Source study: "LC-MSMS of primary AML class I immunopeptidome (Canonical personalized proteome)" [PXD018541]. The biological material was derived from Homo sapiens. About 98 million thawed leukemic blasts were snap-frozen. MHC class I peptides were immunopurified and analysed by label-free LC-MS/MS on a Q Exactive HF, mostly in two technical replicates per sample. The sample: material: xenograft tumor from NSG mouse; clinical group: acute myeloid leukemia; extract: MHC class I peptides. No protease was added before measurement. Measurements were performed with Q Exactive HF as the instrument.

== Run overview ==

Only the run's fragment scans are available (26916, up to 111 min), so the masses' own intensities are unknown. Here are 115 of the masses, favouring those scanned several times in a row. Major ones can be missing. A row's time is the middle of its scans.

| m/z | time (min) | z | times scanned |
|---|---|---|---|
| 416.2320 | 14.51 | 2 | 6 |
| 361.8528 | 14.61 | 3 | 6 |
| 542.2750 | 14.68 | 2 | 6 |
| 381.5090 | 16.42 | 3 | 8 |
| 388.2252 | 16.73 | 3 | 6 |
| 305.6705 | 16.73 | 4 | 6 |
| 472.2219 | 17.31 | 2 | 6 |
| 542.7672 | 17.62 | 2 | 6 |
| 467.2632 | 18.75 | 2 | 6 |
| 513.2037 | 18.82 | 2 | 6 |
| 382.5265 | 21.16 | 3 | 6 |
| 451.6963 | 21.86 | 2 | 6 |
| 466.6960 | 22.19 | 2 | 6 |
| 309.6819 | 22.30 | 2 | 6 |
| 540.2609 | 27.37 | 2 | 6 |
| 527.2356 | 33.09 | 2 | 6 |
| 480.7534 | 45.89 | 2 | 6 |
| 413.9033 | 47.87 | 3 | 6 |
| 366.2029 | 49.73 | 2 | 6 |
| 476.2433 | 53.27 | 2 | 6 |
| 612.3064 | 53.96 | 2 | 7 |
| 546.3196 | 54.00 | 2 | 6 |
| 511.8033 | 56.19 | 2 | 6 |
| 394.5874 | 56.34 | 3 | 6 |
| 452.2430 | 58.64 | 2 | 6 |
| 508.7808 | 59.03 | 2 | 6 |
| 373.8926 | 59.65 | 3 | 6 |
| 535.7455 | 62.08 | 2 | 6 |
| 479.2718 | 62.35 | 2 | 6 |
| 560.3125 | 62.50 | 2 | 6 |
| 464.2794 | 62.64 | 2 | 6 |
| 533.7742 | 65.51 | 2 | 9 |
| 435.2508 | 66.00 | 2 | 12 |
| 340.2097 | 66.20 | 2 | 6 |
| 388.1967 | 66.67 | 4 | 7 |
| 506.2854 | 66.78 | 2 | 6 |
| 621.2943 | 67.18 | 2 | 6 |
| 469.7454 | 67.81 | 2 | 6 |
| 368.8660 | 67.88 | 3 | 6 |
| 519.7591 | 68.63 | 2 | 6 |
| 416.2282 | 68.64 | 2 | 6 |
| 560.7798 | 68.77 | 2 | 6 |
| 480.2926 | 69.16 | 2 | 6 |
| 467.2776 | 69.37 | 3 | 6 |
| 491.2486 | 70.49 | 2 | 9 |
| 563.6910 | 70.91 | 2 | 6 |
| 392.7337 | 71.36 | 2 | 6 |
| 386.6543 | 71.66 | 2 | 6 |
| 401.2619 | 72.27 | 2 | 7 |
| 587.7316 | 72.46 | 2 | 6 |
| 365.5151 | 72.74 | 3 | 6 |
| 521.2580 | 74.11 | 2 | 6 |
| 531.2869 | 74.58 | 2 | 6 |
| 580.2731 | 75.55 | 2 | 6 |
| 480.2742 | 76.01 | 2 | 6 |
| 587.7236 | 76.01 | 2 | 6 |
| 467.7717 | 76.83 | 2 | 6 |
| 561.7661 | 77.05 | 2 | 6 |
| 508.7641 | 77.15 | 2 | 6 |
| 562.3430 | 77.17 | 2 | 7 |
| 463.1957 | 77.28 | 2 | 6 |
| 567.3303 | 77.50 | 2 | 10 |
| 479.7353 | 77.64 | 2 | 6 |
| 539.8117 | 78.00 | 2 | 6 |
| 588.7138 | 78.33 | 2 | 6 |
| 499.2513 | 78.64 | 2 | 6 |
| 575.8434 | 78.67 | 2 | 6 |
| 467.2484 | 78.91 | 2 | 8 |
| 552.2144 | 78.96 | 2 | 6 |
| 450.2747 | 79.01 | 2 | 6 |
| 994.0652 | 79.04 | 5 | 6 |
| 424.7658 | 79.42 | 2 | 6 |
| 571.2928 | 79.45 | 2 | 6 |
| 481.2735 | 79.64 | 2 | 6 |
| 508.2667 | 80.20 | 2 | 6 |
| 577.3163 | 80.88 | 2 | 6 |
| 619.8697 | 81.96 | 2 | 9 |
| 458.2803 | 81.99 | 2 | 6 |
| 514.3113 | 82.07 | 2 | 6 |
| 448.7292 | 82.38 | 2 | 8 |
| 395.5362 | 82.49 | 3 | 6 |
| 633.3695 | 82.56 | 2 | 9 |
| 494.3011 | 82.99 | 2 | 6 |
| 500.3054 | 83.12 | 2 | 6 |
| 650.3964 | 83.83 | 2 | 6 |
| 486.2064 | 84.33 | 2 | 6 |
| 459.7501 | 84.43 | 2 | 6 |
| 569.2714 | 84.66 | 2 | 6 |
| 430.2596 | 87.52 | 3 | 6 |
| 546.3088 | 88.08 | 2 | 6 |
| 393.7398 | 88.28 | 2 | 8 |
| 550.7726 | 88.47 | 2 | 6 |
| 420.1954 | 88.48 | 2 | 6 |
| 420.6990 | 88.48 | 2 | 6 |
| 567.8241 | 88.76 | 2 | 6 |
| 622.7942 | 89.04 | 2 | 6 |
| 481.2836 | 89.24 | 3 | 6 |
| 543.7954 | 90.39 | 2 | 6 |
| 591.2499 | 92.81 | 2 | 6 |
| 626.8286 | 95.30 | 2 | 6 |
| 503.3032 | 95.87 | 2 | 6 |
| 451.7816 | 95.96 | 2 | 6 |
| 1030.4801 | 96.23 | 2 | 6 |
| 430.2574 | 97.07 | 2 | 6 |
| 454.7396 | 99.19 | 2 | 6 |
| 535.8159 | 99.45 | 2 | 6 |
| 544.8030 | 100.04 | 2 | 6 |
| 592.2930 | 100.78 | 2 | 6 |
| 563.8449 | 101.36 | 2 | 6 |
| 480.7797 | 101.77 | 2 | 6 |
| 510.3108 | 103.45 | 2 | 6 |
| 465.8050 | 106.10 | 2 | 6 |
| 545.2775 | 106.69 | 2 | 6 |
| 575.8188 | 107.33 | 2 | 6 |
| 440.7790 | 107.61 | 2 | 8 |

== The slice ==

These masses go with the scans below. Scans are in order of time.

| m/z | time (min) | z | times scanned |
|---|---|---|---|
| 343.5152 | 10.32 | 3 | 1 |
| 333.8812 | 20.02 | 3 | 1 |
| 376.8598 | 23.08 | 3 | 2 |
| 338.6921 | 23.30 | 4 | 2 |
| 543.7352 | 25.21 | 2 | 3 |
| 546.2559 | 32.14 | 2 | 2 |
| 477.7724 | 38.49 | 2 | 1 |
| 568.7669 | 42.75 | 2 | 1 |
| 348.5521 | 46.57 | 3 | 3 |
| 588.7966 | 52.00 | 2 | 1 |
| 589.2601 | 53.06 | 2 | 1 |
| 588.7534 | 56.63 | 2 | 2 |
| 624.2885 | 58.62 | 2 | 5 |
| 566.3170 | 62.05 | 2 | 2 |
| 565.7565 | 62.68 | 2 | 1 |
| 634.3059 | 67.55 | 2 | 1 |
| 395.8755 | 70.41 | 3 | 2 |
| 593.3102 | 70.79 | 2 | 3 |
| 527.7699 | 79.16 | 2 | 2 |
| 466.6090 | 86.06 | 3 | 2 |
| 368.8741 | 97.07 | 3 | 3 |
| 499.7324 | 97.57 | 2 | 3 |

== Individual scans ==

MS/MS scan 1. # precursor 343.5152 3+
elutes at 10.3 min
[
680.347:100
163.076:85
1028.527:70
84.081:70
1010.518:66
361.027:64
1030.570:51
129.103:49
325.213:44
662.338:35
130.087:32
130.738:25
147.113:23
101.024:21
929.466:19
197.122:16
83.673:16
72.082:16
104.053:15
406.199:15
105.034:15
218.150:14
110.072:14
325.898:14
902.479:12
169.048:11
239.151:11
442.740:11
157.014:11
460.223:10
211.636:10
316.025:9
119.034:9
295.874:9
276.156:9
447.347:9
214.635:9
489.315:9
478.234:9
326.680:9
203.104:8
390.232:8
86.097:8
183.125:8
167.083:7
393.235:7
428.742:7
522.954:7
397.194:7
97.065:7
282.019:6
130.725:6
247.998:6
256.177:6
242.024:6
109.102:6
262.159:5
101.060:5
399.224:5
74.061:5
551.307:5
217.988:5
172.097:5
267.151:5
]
Fragment ions:
- 147.113: y1
- 74.061: y1++
- 218.150: y2
- 478.234: y4
- 929.466: y8
- 256.177: b2
- 393.235: b3
- 197.122: b3++
- 551.307: b5
- 276.156: b5++
- 680.347: b6
- 406.199: b7++
- 129.103: y1-H2O
- 130.087: y1-NH3
- 460.223: y4-H2O
- 239.151: b2-NH3
- 267.151: b5-H2O++
- 662.338: b6-H2O
- 397.194: b7-H2O++
- 1028.527: parent
- 72.082: immonium V
- 84.081: immonium K-NH3
- 104.053: immonium M
- 110.072: immonium H
Peptide candidates:
#1 VRHGTEMAK	99%

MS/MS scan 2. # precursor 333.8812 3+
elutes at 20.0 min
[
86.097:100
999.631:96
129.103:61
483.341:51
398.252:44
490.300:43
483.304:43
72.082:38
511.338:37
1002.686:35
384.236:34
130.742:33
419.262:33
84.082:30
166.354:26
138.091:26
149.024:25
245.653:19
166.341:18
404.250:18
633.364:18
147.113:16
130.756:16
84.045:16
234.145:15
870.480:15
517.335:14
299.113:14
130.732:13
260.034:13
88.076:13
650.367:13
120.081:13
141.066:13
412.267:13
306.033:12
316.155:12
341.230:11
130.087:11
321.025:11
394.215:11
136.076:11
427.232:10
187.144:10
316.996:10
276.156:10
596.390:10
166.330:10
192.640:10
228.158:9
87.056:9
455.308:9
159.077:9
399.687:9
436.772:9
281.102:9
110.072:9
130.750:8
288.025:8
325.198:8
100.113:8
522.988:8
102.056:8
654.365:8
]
Fragment ions:
- 147.113: y1
- 276.156: y2
- 404.250: y3
- 517.335: y4
- 384.236: b4
- 483.304: b5
- 596.390: b6
- 129.103: y1-H2O
- 130.087: y1-NH3
- 455.308: a5
- 999.631: parent
- 72.082: immonium V
- 84.045: immonium E-H2O
- 84.082: immonium K-NH3
- 86.097: immonium L/I
- 102.056: immonium E
Peptide candidates:
#1 VRAGVLKEK	80%
#2 PRKTLKEK	20%
The fragments do not clearly separate these candidates.

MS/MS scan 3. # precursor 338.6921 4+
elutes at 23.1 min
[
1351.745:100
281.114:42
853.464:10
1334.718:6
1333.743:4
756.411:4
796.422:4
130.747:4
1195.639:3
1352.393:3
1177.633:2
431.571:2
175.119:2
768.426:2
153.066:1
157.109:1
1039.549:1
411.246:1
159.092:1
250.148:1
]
Fragment ions:
- 853.464: y6
- 1039.549: y7
- 1195.639: y8
- 157.109: b2++
- 250.148: b3++
- 796.422: b5-NH3
- 1351.745: parent
- 159.092: immonium W
Peptide candidates:
#1 RRWWKYMIL	90%

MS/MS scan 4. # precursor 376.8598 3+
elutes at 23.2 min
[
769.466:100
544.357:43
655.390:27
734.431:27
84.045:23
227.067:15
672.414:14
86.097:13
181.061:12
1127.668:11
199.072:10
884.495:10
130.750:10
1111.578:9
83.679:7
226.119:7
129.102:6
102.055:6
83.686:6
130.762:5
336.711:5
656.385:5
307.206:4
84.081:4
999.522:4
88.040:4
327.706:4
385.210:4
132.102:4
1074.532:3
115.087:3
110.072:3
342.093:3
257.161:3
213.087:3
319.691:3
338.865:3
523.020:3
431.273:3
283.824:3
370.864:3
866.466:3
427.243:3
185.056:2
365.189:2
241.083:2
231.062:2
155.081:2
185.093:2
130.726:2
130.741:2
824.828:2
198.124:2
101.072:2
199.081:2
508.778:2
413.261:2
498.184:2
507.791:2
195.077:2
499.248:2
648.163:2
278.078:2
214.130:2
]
Fragment ions:
- 132.102: y1
- 544.357: y5
- 672.414: y6
- 336.711: y6++
- 769.466: y7
- 257.161: y7+++
- 884.495: y8
- 999.522: y9
- 655.390: y6-NH3
- 227.067: b2-H2O
- 342.093: b3-H2O
- 102.055: a1
- 185.093: DP-CO internal
- 198.124: PQ-CO internal
- 213.087: DP internal
- 226.119: PQ internal
- 231.062: DD internal
- 413.261: GARK internal
- 84.045: immonium E-H2O
- 84.081: immonium K-NH3
- 86.097: immonium L/I
- 88.040: immonium D
- 101.072: immonium Q
Peptide candidates:
#1 EDDPQGARKI	99%

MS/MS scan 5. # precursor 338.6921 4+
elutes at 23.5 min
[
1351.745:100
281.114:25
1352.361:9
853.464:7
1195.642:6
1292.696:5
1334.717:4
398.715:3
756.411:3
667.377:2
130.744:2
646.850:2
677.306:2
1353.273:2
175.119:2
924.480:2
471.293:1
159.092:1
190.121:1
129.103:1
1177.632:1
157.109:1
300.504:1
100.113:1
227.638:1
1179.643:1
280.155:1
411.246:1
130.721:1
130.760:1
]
The same precursor as scan 3 and at about the same time. Recurring here: that scan's b2++, y6 and y8.
Fragment ions:
- 667.377: y5
- 853.464: y6
- 1195.642: y8
- 157.109: b2++
- 398.715: b5-NH3++
- 471.293: a3
- 1351.745: parent
- 159.092: immonium W
Peptide candidates:
#1 RRWWKYMIL	90%

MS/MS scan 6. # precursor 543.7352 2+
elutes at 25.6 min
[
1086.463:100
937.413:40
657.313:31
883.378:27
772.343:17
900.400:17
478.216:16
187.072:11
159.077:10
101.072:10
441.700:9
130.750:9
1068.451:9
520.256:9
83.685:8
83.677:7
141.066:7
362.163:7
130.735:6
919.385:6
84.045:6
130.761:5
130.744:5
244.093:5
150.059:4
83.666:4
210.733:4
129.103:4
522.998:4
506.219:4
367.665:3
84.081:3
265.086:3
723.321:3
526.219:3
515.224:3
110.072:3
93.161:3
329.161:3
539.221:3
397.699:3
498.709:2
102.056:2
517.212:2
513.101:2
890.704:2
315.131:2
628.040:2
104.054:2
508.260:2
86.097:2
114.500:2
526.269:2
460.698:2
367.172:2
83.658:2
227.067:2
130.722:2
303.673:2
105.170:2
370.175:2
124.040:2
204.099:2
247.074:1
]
Fragment ions:
- 150.059: y1
- 265.086: y2
- 520.256: y4
- 657.313: y5
- 329.161: y5++
- 772.343: y6
- 900.400: y7
- 515.224: y8++
- 187.072: b2
- 315.131: b3
- 723.321: b6
- 362.163: b6++
- 937.413: b8
- 247.074: y2-H2O
- 883.378: y7-NH3
- 441.700: y7-H2O++
- 506.219: y8-H2O++
- 460.698: b8-NH3++
- 159.077: a2
- 1086.463: parent
- 244.093: QD internal
- 508.260: DHRV internal
- 84.045: immonium E-H2O
- 101.072: immonium Q
- 102.056: immonium E
- 104.054: immonium M
- 110.072: immonium H
Peptide candidates:
#1 GEQDHRVDM	99%

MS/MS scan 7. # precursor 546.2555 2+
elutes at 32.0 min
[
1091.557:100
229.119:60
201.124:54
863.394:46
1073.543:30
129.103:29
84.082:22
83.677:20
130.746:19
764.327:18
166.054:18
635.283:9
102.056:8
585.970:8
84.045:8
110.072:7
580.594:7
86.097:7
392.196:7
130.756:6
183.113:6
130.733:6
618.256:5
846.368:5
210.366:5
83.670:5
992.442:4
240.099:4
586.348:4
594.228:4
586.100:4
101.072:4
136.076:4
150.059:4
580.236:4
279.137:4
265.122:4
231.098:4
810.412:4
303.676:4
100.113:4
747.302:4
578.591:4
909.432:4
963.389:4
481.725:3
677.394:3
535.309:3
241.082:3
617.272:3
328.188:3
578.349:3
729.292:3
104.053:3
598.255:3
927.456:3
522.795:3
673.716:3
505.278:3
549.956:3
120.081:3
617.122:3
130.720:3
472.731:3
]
Fragment ions:
- 150.059: y1
- 392.196: y3
- 635.283: y5
- 764.327: y6
- 863.394: y7
- 992.442: y8
- 229.119: b2
- 328.188: b3
- 617.272: y5-H2O
- 618.256: y5-NH3
- 747.302: y6-NH3
- 846.368: y7-NH3
- 201.124: a2
- 84.045: immonium E-H2O
- 84.082: immonium K-NH3
- 101.072: immonium Q
- 102.056: immonium E
- 104.053: immonium M
Peptide candidates:
#1 VEVEQDNKM	99%

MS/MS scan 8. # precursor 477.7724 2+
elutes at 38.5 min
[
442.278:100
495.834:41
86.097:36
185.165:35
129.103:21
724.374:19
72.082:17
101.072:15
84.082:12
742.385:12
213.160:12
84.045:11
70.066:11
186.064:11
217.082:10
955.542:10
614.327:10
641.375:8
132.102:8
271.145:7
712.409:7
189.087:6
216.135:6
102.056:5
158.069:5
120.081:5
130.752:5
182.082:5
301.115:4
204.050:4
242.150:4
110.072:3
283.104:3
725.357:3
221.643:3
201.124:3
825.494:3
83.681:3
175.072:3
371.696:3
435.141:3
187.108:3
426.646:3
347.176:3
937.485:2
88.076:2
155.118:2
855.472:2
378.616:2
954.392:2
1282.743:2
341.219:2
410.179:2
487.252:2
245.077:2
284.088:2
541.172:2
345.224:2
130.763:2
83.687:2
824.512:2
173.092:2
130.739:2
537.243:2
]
Fragment ions:
- 345.224: y3
- 442.278: y4
- 221.643: y4++
- 614.327: y6
- 742.385: y7
- 371.696: y7++
- 855.472: y8
- 213.160: b2
- 341.219: b3
- 724.374: y7-H2O
- 725.357: y7-NH3
- 185.165: a2
- 242.150: LQ internal
- 301.115: QGD internal
- 70.066: immonium P
- 72.082: immonium V
- 84.045: immonium Q-NH3
- 86.097: immonium L/I
- 101.072: immonium Q
Peptide candidates:
#1 VLQGDPRAV	99%

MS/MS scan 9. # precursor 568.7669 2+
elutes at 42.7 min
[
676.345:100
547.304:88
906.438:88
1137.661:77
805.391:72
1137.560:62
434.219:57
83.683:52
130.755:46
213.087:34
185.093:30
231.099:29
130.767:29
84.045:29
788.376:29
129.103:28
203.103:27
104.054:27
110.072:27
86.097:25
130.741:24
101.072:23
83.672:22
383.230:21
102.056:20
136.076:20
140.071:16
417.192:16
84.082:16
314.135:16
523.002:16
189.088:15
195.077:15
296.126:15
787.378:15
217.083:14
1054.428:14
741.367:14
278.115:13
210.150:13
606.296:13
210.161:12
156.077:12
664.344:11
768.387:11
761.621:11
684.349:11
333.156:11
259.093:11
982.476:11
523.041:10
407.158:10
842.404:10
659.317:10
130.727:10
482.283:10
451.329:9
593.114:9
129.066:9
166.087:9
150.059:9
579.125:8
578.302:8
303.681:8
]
Fragment ions:
- 150.059: y1
- 278.115: y2
- 434.219: y3
- 547.304: y4
- 676.345: y5
- 805.391: y6
- 906.438: y7
- 231.099: b2
- 417.192: y3-NH3
- 659.317: y5-NH3
- 787.378: y6-H2O
- 213.087: b2-H2O
- 314.135: b3-H2O
- 102.056: a1
- 203.103: a2
- 259.093: EE internal
- 84.045: immonium E-H2O
- 86.097: immonium L/I
- 101.072: immonium Q
- 104.054: immonium M
Peptide candidates:
#1 ETTEEIRQM	99%

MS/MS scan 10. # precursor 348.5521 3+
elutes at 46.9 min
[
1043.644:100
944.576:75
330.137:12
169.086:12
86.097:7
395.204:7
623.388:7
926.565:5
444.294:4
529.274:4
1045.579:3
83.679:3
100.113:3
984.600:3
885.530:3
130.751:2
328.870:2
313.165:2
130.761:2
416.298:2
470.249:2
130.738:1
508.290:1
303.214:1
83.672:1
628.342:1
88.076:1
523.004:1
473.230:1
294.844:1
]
Fragment ions: no ion series assigned
Peptide candidates: no reliable match

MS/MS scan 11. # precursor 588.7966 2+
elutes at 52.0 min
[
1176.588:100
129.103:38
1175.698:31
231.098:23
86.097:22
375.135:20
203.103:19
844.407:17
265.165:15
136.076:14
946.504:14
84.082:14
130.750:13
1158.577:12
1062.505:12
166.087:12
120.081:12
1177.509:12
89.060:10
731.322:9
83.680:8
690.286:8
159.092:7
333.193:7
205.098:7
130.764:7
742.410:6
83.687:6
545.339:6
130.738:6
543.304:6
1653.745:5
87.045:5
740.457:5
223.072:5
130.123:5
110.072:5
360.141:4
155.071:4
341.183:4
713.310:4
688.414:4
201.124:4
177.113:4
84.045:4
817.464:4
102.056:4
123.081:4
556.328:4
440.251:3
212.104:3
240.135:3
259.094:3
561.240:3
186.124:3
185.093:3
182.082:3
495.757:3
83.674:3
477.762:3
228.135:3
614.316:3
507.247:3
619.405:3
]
Fragment ions:
- 205.098: y1
- 333.193: y2
- 688.414: y5
- 817.464: y6
- 946.504: y7
- 231.098: b2
- 360.141: b3
- 731.322: b6
- 844.407: b7
- 713.310: b6-H2O
- 203.103: a2
- 1176.588: parent
- 84.045: immonium E-H2O
- 84.082: immonium K-NH3
- 86.097: immonium L/I
- 102.056: immonium E
- 159.092: immonium W
Peptide candidates:
#1 TEEEKNIKW	99%

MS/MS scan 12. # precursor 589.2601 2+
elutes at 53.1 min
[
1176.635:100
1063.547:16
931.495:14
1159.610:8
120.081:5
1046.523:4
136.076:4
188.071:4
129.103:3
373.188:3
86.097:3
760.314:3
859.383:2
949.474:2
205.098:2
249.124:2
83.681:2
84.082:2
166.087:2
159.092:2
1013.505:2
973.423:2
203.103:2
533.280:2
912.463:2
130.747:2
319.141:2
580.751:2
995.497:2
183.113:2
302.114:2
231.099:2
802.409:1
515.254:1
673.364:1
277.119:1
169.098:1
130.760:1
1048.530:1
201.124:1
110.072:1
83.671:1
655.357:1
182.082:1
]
Fragment ions:
- 205.098: y1
- 319.141: y2
- 760.314: b7
- 859.383: b8
- 973.423: b9
- 302.114: y2-NH3
- 580.751: parent-NH3++
- 84.082: immonium K-NH3
- 159.092: immonium W
Peptide candidates:
#1 KENDSGEVNW	90%

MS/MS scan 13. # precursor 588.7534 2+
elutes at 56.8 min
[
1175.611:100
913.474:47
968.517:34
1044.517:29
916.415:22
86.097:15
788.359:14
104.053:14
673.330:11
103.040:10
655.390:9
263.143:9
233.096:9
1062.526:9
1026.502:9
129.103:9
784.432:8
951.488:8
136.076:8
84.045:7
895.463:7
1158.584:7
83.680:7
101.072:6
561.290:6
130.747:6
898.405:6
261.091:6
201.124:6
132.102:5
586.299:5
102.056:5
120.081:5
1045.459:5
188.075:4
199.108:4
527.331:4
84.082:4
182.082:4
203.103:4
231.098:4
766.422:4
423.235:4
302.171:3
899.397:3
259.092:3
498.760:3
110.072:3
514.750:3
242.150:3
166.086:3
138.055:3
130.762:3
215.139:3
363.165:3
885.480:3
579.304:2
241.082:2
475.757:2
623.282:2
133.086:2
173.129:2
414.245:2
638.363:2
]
Fragment ions:
- 166.086: y1
- 423.235: y3
- 586.299: y4
- 673.330: y5
- 788.359: y6
- 916.415: y7
- 1045.459: y8
- 261.091: b2
- 898.405: y7-H2O
- 899.397: y7-NH3
- 233.096: a2
- 84.045: immonium E-H2O
- 101.072: immonium Q
- 102.056: immonium E
- 104.053: immonium M
- 120.081: immonium F
- 136.076: immonium Y
Peptide candidates:
#1 MEQDSYTRF	99%
Likely also present: REKLQEEML/2 at m/z 588.31, with y1 132.102, y2 263.143, b3 414.245, b4 527.331, b5 655.390, b6 784.432, b7 913.474, b8 1044.517

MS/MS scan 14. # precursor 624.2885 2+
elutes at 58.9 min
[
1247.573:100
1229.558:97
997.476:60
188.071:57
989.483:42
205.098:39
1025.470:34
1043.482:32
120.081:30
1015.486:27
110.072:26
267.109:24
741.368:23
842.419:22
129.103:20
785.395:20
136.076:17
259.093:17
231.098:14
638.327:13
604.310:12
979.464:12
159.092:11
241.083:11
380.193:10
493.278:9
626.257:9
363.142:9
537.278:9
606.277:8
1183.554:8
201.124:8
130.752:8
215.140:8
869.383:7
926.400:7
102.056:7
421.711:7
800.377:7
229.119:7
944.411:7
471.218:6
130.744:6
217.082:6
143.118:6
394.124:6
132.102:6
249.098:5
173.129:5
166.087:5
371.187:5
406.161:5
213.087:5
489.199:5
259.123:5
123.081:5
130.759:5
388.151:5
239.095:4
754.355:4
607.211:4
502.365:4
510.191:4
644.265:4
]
Fragment ions:
- 205.098: y1
- 604.310: y5
- 741.368: y6
- 371.187: y6++
- 842.419: y7
- 421.711: y7++
- 989.483: y8
- 259.093: b2
- 406.161: b3
- 644.265: b5
- 944.411: b8
- 1043.482: b9
- 241.083: b2-H2O
- 388.151: b3-H2O
- 489.199: b4-H2O
- 626.257: b5-H2O
- 754.355: b6-H2O
- 869.383: b7-H2O
- 926.400: b8-H2O
- 1025.470: b9-H2O
- 102.056: a1
- 231.098: a2
- 1015.486: a9
- 1247.573: parent
- 110.072: immonium H
- 120.081: immonium F
- 159.092: immonium W
Peptide candidates:
#1 EEFTHKDGVW	99%

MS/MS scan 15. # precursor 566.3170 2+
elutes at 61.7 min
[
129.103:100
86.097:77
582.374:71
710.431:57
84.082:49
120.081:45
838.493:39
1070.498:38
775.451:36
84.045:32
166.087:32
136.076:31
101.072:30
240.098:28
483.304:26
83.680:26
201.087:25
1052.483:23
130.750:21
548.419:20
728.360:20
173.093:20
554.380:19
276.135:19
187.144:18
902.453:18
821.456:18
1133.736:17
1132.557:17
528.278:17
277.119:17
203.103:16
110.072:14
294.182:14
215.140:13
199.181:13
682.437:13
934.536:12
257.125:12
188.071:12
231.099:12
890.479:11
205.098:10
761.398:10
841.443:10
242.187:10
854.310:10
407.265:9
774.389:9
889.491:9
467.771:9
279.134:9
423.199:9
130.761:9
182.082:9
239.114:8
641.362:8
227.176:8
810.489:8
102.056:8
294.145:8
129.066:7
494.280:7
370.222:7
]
Fragment ions:
- 166.087: y1
- 294.145: y2
- 370.222: b3
- 483.304: b4
- 582.374: b5
- 710.431: b6
- 838.493: b7
- 276.135: y2-H2O
- 277.119: y2-NH3
- 821.456: b7-NH3
- 554.380: a5
- 682.437: a6
- 84.045: immonium Q-NH3
- 86.097: immonium L/I
- 101.072: immonium Q
- 120.081: immonium F
Peptide candidates:
#1 VRNIVQQQF	99%

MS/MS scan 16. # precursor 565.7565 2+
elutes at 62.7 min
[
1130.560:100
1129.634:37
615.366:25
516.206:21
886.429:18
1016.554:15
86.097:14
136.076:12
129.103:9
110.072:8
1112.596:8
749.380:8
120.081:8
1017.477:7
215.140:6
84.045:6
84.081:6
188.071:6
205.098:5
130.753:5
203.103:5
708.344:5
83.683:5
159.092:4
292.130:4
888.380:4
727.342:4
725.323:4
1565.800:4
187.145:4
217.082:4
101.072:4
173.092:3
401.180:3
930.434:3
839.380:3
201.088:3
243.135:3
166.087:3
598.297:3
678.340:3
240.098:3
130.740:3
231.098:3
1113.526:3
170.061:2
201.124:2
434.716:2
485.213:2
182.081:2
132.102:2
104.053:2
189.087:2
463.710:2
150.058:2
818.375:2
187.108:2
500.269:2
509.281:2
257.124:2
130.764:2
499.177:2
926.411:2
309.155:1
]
Fragment ions:
- 205.098: y1
- 292.130: y2
- 678.340: y5
- 749.380: y6
- 886.429: y7
- 708.344: b6
- 839.380: b7
- 926.411: b8
- 463.710: b8++
- 434.716: y7-H2O++
- 217.082: a2
- 84.045: immonium E-H2O
- 104.053: immonium M
- 110.072: immonium H
- 159.092: immonium W
Peptide candidates:
#1 DEHARVMSW	99%

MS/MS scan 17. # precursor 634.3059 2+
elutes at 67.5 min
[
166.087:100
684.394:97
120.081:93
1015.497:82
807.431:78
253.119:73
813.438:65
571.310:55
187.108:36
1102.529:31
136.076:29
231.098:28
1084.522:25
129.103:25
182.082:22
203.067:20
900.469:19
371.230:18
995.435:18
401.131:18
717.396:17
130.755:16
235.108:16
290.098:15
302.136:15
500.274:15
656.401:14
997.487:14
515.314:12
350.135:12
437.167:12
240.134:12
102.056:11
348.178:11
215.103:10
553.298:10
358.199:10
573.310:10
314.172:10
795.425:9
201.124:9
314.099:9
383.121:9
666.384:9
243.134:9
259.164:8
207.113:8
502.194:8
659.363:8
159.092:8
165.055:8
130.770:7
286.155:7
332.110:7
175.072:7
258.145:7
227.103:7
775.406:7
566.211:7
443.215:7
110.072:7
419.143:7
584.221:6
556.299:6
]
Fragment ions:
- 166.087: y1
- 253.119: y2
- 584.221: y5
- 258.145: b2
- 371.230: b3
- 500.274: b4
- 571.310: b5
- 286.155: b5++
- 684.394: b6
- 813.438: b7
- 900.469: b8
- 1015.497: b9
- 1102.529: b10
- 235.108: y2-H2O
- 350.135: y3-H2O
- 437.167: y4-H2O
- 566.211: y5-H2O
- 240.134: b2-H2O
- 553.298: b5-H2O
- 666.384: b6-H2O
- 795.425: b7-H2O
- 997.487: b9-H2O
- 1084.522: b10-H2O
- 656.401: a6
- 175.072: SD-CO internal
- 203.067: SD internal
- 243.134: EI internal
- 290.098: SDS internal
- 314.099: ESD-H2O internal
- 314.172: IEA internal
- 332.110: ESD internal
- 419.143: ESDS internal
- 443.215: EIEA internal
- 102.056: immonium E
- 120.081: immonium F
Peptide candidates:
#1 KEIEAIESDSF	99%

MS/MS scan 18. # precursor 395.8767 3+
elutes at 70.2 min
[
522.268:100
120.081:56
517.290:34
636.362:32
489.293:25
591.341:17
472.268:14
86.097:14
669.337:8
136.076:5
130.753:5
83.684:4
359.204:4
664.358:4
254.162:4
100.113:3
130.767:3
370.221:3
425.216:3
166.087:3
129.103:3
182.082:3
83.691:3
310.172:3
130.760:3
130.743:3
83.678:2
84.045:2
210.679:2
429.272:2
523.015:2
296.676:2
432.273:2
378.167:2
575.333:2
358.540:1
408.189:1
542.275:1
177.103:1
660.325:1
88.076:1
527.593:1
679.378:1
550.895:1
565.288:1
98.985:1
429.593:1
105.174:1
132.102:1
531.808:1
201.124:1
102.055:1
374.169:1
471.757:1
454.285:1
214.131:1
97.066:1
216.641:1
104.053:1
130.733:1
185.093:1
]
Fragment ions:
- 182.082: y1
- 425.216: y3
- 522.268: y4
- 669.337: y5
- 214.131: b2
- 370.221: b4
- 517.290: b5
- 664.358: b6
- 408.189: y3-NH3
- 177.103: b4-NH3++
- 489.293: a5
- 636.362: a6
- 254.162: PR internal
- 120.081: immonium F
- 136.076: immonium Y
Peptide candidates:
#1 GRVGFFPRSY	99%

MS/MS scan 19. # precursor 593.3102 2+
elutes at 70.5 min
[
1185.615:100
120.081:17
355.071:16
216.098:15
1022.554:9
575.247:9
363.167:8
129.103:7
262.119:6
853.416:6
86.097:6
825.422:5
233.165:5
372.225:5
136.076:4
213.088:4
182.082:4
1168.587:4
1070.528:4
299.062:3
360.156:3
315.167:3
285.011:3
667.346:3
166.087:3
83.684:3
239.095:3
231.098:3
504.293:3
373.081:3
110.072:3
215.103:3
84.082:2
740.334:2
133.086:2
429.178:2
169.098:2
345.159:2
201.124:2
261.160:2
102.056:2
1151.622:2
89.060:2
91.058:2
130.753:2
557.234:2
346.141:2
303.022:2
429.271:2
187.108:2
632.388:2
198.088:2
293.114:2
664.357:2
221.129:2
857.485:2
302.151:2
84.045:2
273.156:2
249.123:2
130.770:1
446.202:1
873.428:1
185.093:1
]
Fragment ions:
- 182.082: y1
- 873.428: y7
- 664.357: b6
- 1185.615: parent
- 120.081: immonium F
- 136.076: immonium Y
Peptide candidates:
#1 GRVGFFPRSY	85%

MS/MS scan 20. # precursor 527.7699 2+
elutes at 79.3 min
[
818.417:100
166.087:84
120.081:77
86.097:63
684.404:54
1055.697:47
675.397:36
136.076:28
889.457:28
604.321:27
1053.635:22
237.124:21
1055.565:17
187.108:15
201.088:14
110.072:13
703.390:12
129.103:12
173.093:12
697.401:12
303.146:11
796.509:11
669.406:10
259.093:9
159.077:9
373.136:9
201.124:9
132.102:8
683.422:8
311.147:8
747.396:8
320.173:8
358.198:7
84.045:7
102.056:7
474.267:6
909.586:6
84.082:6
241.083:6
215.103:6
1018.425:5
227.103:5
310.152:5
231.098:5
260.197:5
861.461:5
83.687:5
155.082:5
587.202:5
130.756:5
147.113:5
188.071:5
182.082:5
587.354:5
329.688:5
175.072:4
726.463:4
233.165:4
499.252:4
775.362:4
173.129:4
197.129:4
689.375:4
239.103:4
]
Fragment ions:
- 166.087: y1
- 237.124: y2
- 320.173: b2
- 604.321: b5
- 703.390: b6
- 818.417: b7
- 889.457: b8
- 303.146: b2-NH3
- 675.397: a6
- 861.461: a8
- 187.108: VD-CO internal
- 215.103: VD internal
- 86.097: immonium L/I
- 120.081: immonium F
- 136.076: immonium Y
Peptide candidates:
#1 YRLGNVDAF	99%

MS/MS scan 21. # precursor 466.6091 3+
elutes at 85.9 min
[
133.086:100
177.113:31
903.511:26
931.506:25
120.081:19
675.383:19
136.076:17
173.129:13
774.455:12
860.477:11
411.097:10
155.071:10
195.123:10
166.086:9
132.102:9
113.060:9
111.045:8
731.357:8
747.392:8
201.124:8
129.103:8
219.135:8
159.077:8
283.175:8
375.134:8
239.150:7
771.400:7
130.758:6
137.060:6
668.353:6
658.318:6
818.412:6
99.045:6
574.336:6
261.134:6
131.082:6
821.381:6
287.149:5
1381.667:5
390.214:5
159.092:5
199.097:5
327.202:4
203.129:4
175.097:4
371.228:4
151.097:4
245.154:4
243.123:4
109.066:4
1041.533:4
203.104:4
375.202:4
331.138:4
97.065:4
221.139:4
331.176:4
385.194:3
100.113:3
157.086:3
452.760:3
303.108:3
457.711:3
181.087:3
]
Fragment ions: no ion series assigned
Peptide candidates: not identified

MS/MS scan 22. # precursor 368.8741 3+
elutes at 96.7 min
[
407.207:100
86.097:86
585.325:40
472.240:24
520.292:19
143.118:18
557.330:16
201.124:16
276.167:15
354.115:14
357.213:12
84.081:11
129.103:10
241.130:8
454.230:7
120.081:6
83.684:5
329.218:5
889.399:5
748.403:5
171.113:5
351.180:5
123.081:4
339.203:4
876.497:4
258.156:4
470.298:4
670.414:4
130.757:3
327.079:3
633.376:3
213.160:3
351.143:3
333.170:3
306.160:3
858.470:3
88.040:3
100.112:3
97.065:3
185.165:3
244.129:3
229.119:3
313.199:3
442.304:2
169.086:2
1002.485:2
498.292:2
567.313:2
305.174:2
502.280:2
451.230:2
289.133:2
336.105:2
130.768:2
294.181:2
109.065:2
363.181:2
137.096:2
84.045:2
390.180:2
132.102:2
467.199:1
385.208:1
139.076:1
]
Fragment ions:
- 306.160: y2
- 407.207: y3
- 520.292: y4
- 633.376: y5
- 748.403: y6
- 876.497: y7
- 229.119: b2
- 357.213: b3
- 472.240: b4
- 585.325: b5
- 289.133: y2-NH3
- 390.180: y3-NH3
- 502.280: y4-H2O
- 339.203: b3-H2O
- 454.230: b4-H2O
- 567.313: b5-H2O
- 88.040: a1
- 201.124: a2
- 329.218: a3
- 557.330: a5
- 244.129: KD internal
- 258.156: TR internal
- 470.298: LKDL internal
- 84.081: immonium K-NH3
- 86.097: immonium L/I
Peptide candidates:
#1 DLKDLITRM	99%

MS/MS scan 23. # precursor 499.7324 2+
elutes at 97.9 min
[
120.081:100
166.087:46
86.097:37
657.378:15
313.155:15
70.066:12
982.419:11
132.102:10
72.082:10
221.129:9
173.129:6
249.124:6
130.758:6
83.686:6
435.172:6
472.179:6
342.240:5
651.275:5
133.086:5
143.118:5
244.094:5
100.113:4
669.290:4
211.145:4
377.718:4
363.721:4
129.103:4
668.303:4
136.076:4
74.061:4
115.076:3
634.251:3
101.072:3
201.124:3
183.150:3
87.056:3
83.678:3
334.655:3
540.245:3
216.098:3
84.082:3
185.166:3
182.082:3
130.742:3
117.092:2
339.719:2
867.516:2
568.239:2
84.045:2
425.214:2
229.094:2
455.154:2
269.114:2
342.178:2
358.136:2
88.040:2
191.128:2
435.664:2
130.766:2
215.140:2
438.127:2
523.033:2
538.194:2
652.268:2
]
Fragment ions:
- 166.087: y1
- 313.155: y2
- 244.094: b2
- 358.136: b3
- 472.179: b5
- 455.154: b5-NH3
- 568.239: b6-NH3
- 668.303: b7-H2O
- 669.290: b7-NH3
- 87.056: a1
- 216.098: a2
- 215.140: IT internal
- 221.129: TF-CO internal
- 229.094: NGG internal
- 249.124: TF internal
- 342.178: NGGI internal
- 74.061: immonium T
- 84.045: immonium E-H2O
- 86.097: immonium L/I
- 120.081: immonium F
Peptide candidates:
#1 NENGGITFF	99%

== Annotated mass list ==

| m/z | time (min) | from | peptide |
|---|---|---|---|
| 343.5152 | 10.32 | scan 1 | VRHGTEMAK |
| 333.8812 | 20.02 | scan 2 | VRAGVLKEK (uncertain) |
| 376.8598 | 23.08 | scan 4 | EDDPQGARKI |
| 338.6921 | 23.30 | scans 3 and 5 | RRWWKYMIL |
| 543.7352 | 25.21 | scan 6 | GEQDHRVDM |
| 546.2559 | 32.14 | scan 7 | VEVEQDNKM |
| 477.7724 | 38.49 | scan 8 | VLQGDPRAV |
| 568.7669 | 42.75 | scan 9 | ETTEEIRQM |
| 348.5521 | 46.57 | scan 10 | no label |
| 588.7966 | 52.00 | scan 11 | TEEEKNIKW |
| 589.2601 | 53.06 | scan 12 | KENDSGEVNW |
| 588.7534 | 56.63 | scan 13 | MEQDSYTRF |
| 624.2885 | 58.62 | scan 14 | EEFTHKDGVW |
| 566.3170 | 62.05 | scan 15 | VRNIVQQQF |
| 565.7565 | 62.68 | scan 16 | DEHARVMSW |
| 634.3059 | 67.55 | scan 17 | KEIEAIESDSF |
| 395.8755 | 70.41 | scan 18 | GRVGFFPRSY |
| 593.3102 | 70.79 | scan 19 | GRVGFFPRSY |
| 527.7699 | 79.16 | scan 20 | YRLGNVDAF |
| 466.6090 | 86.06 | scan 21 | no label |
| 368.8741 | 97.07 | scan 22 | DLKDLITRM |
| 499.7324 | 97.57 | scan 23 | NENGGITFF |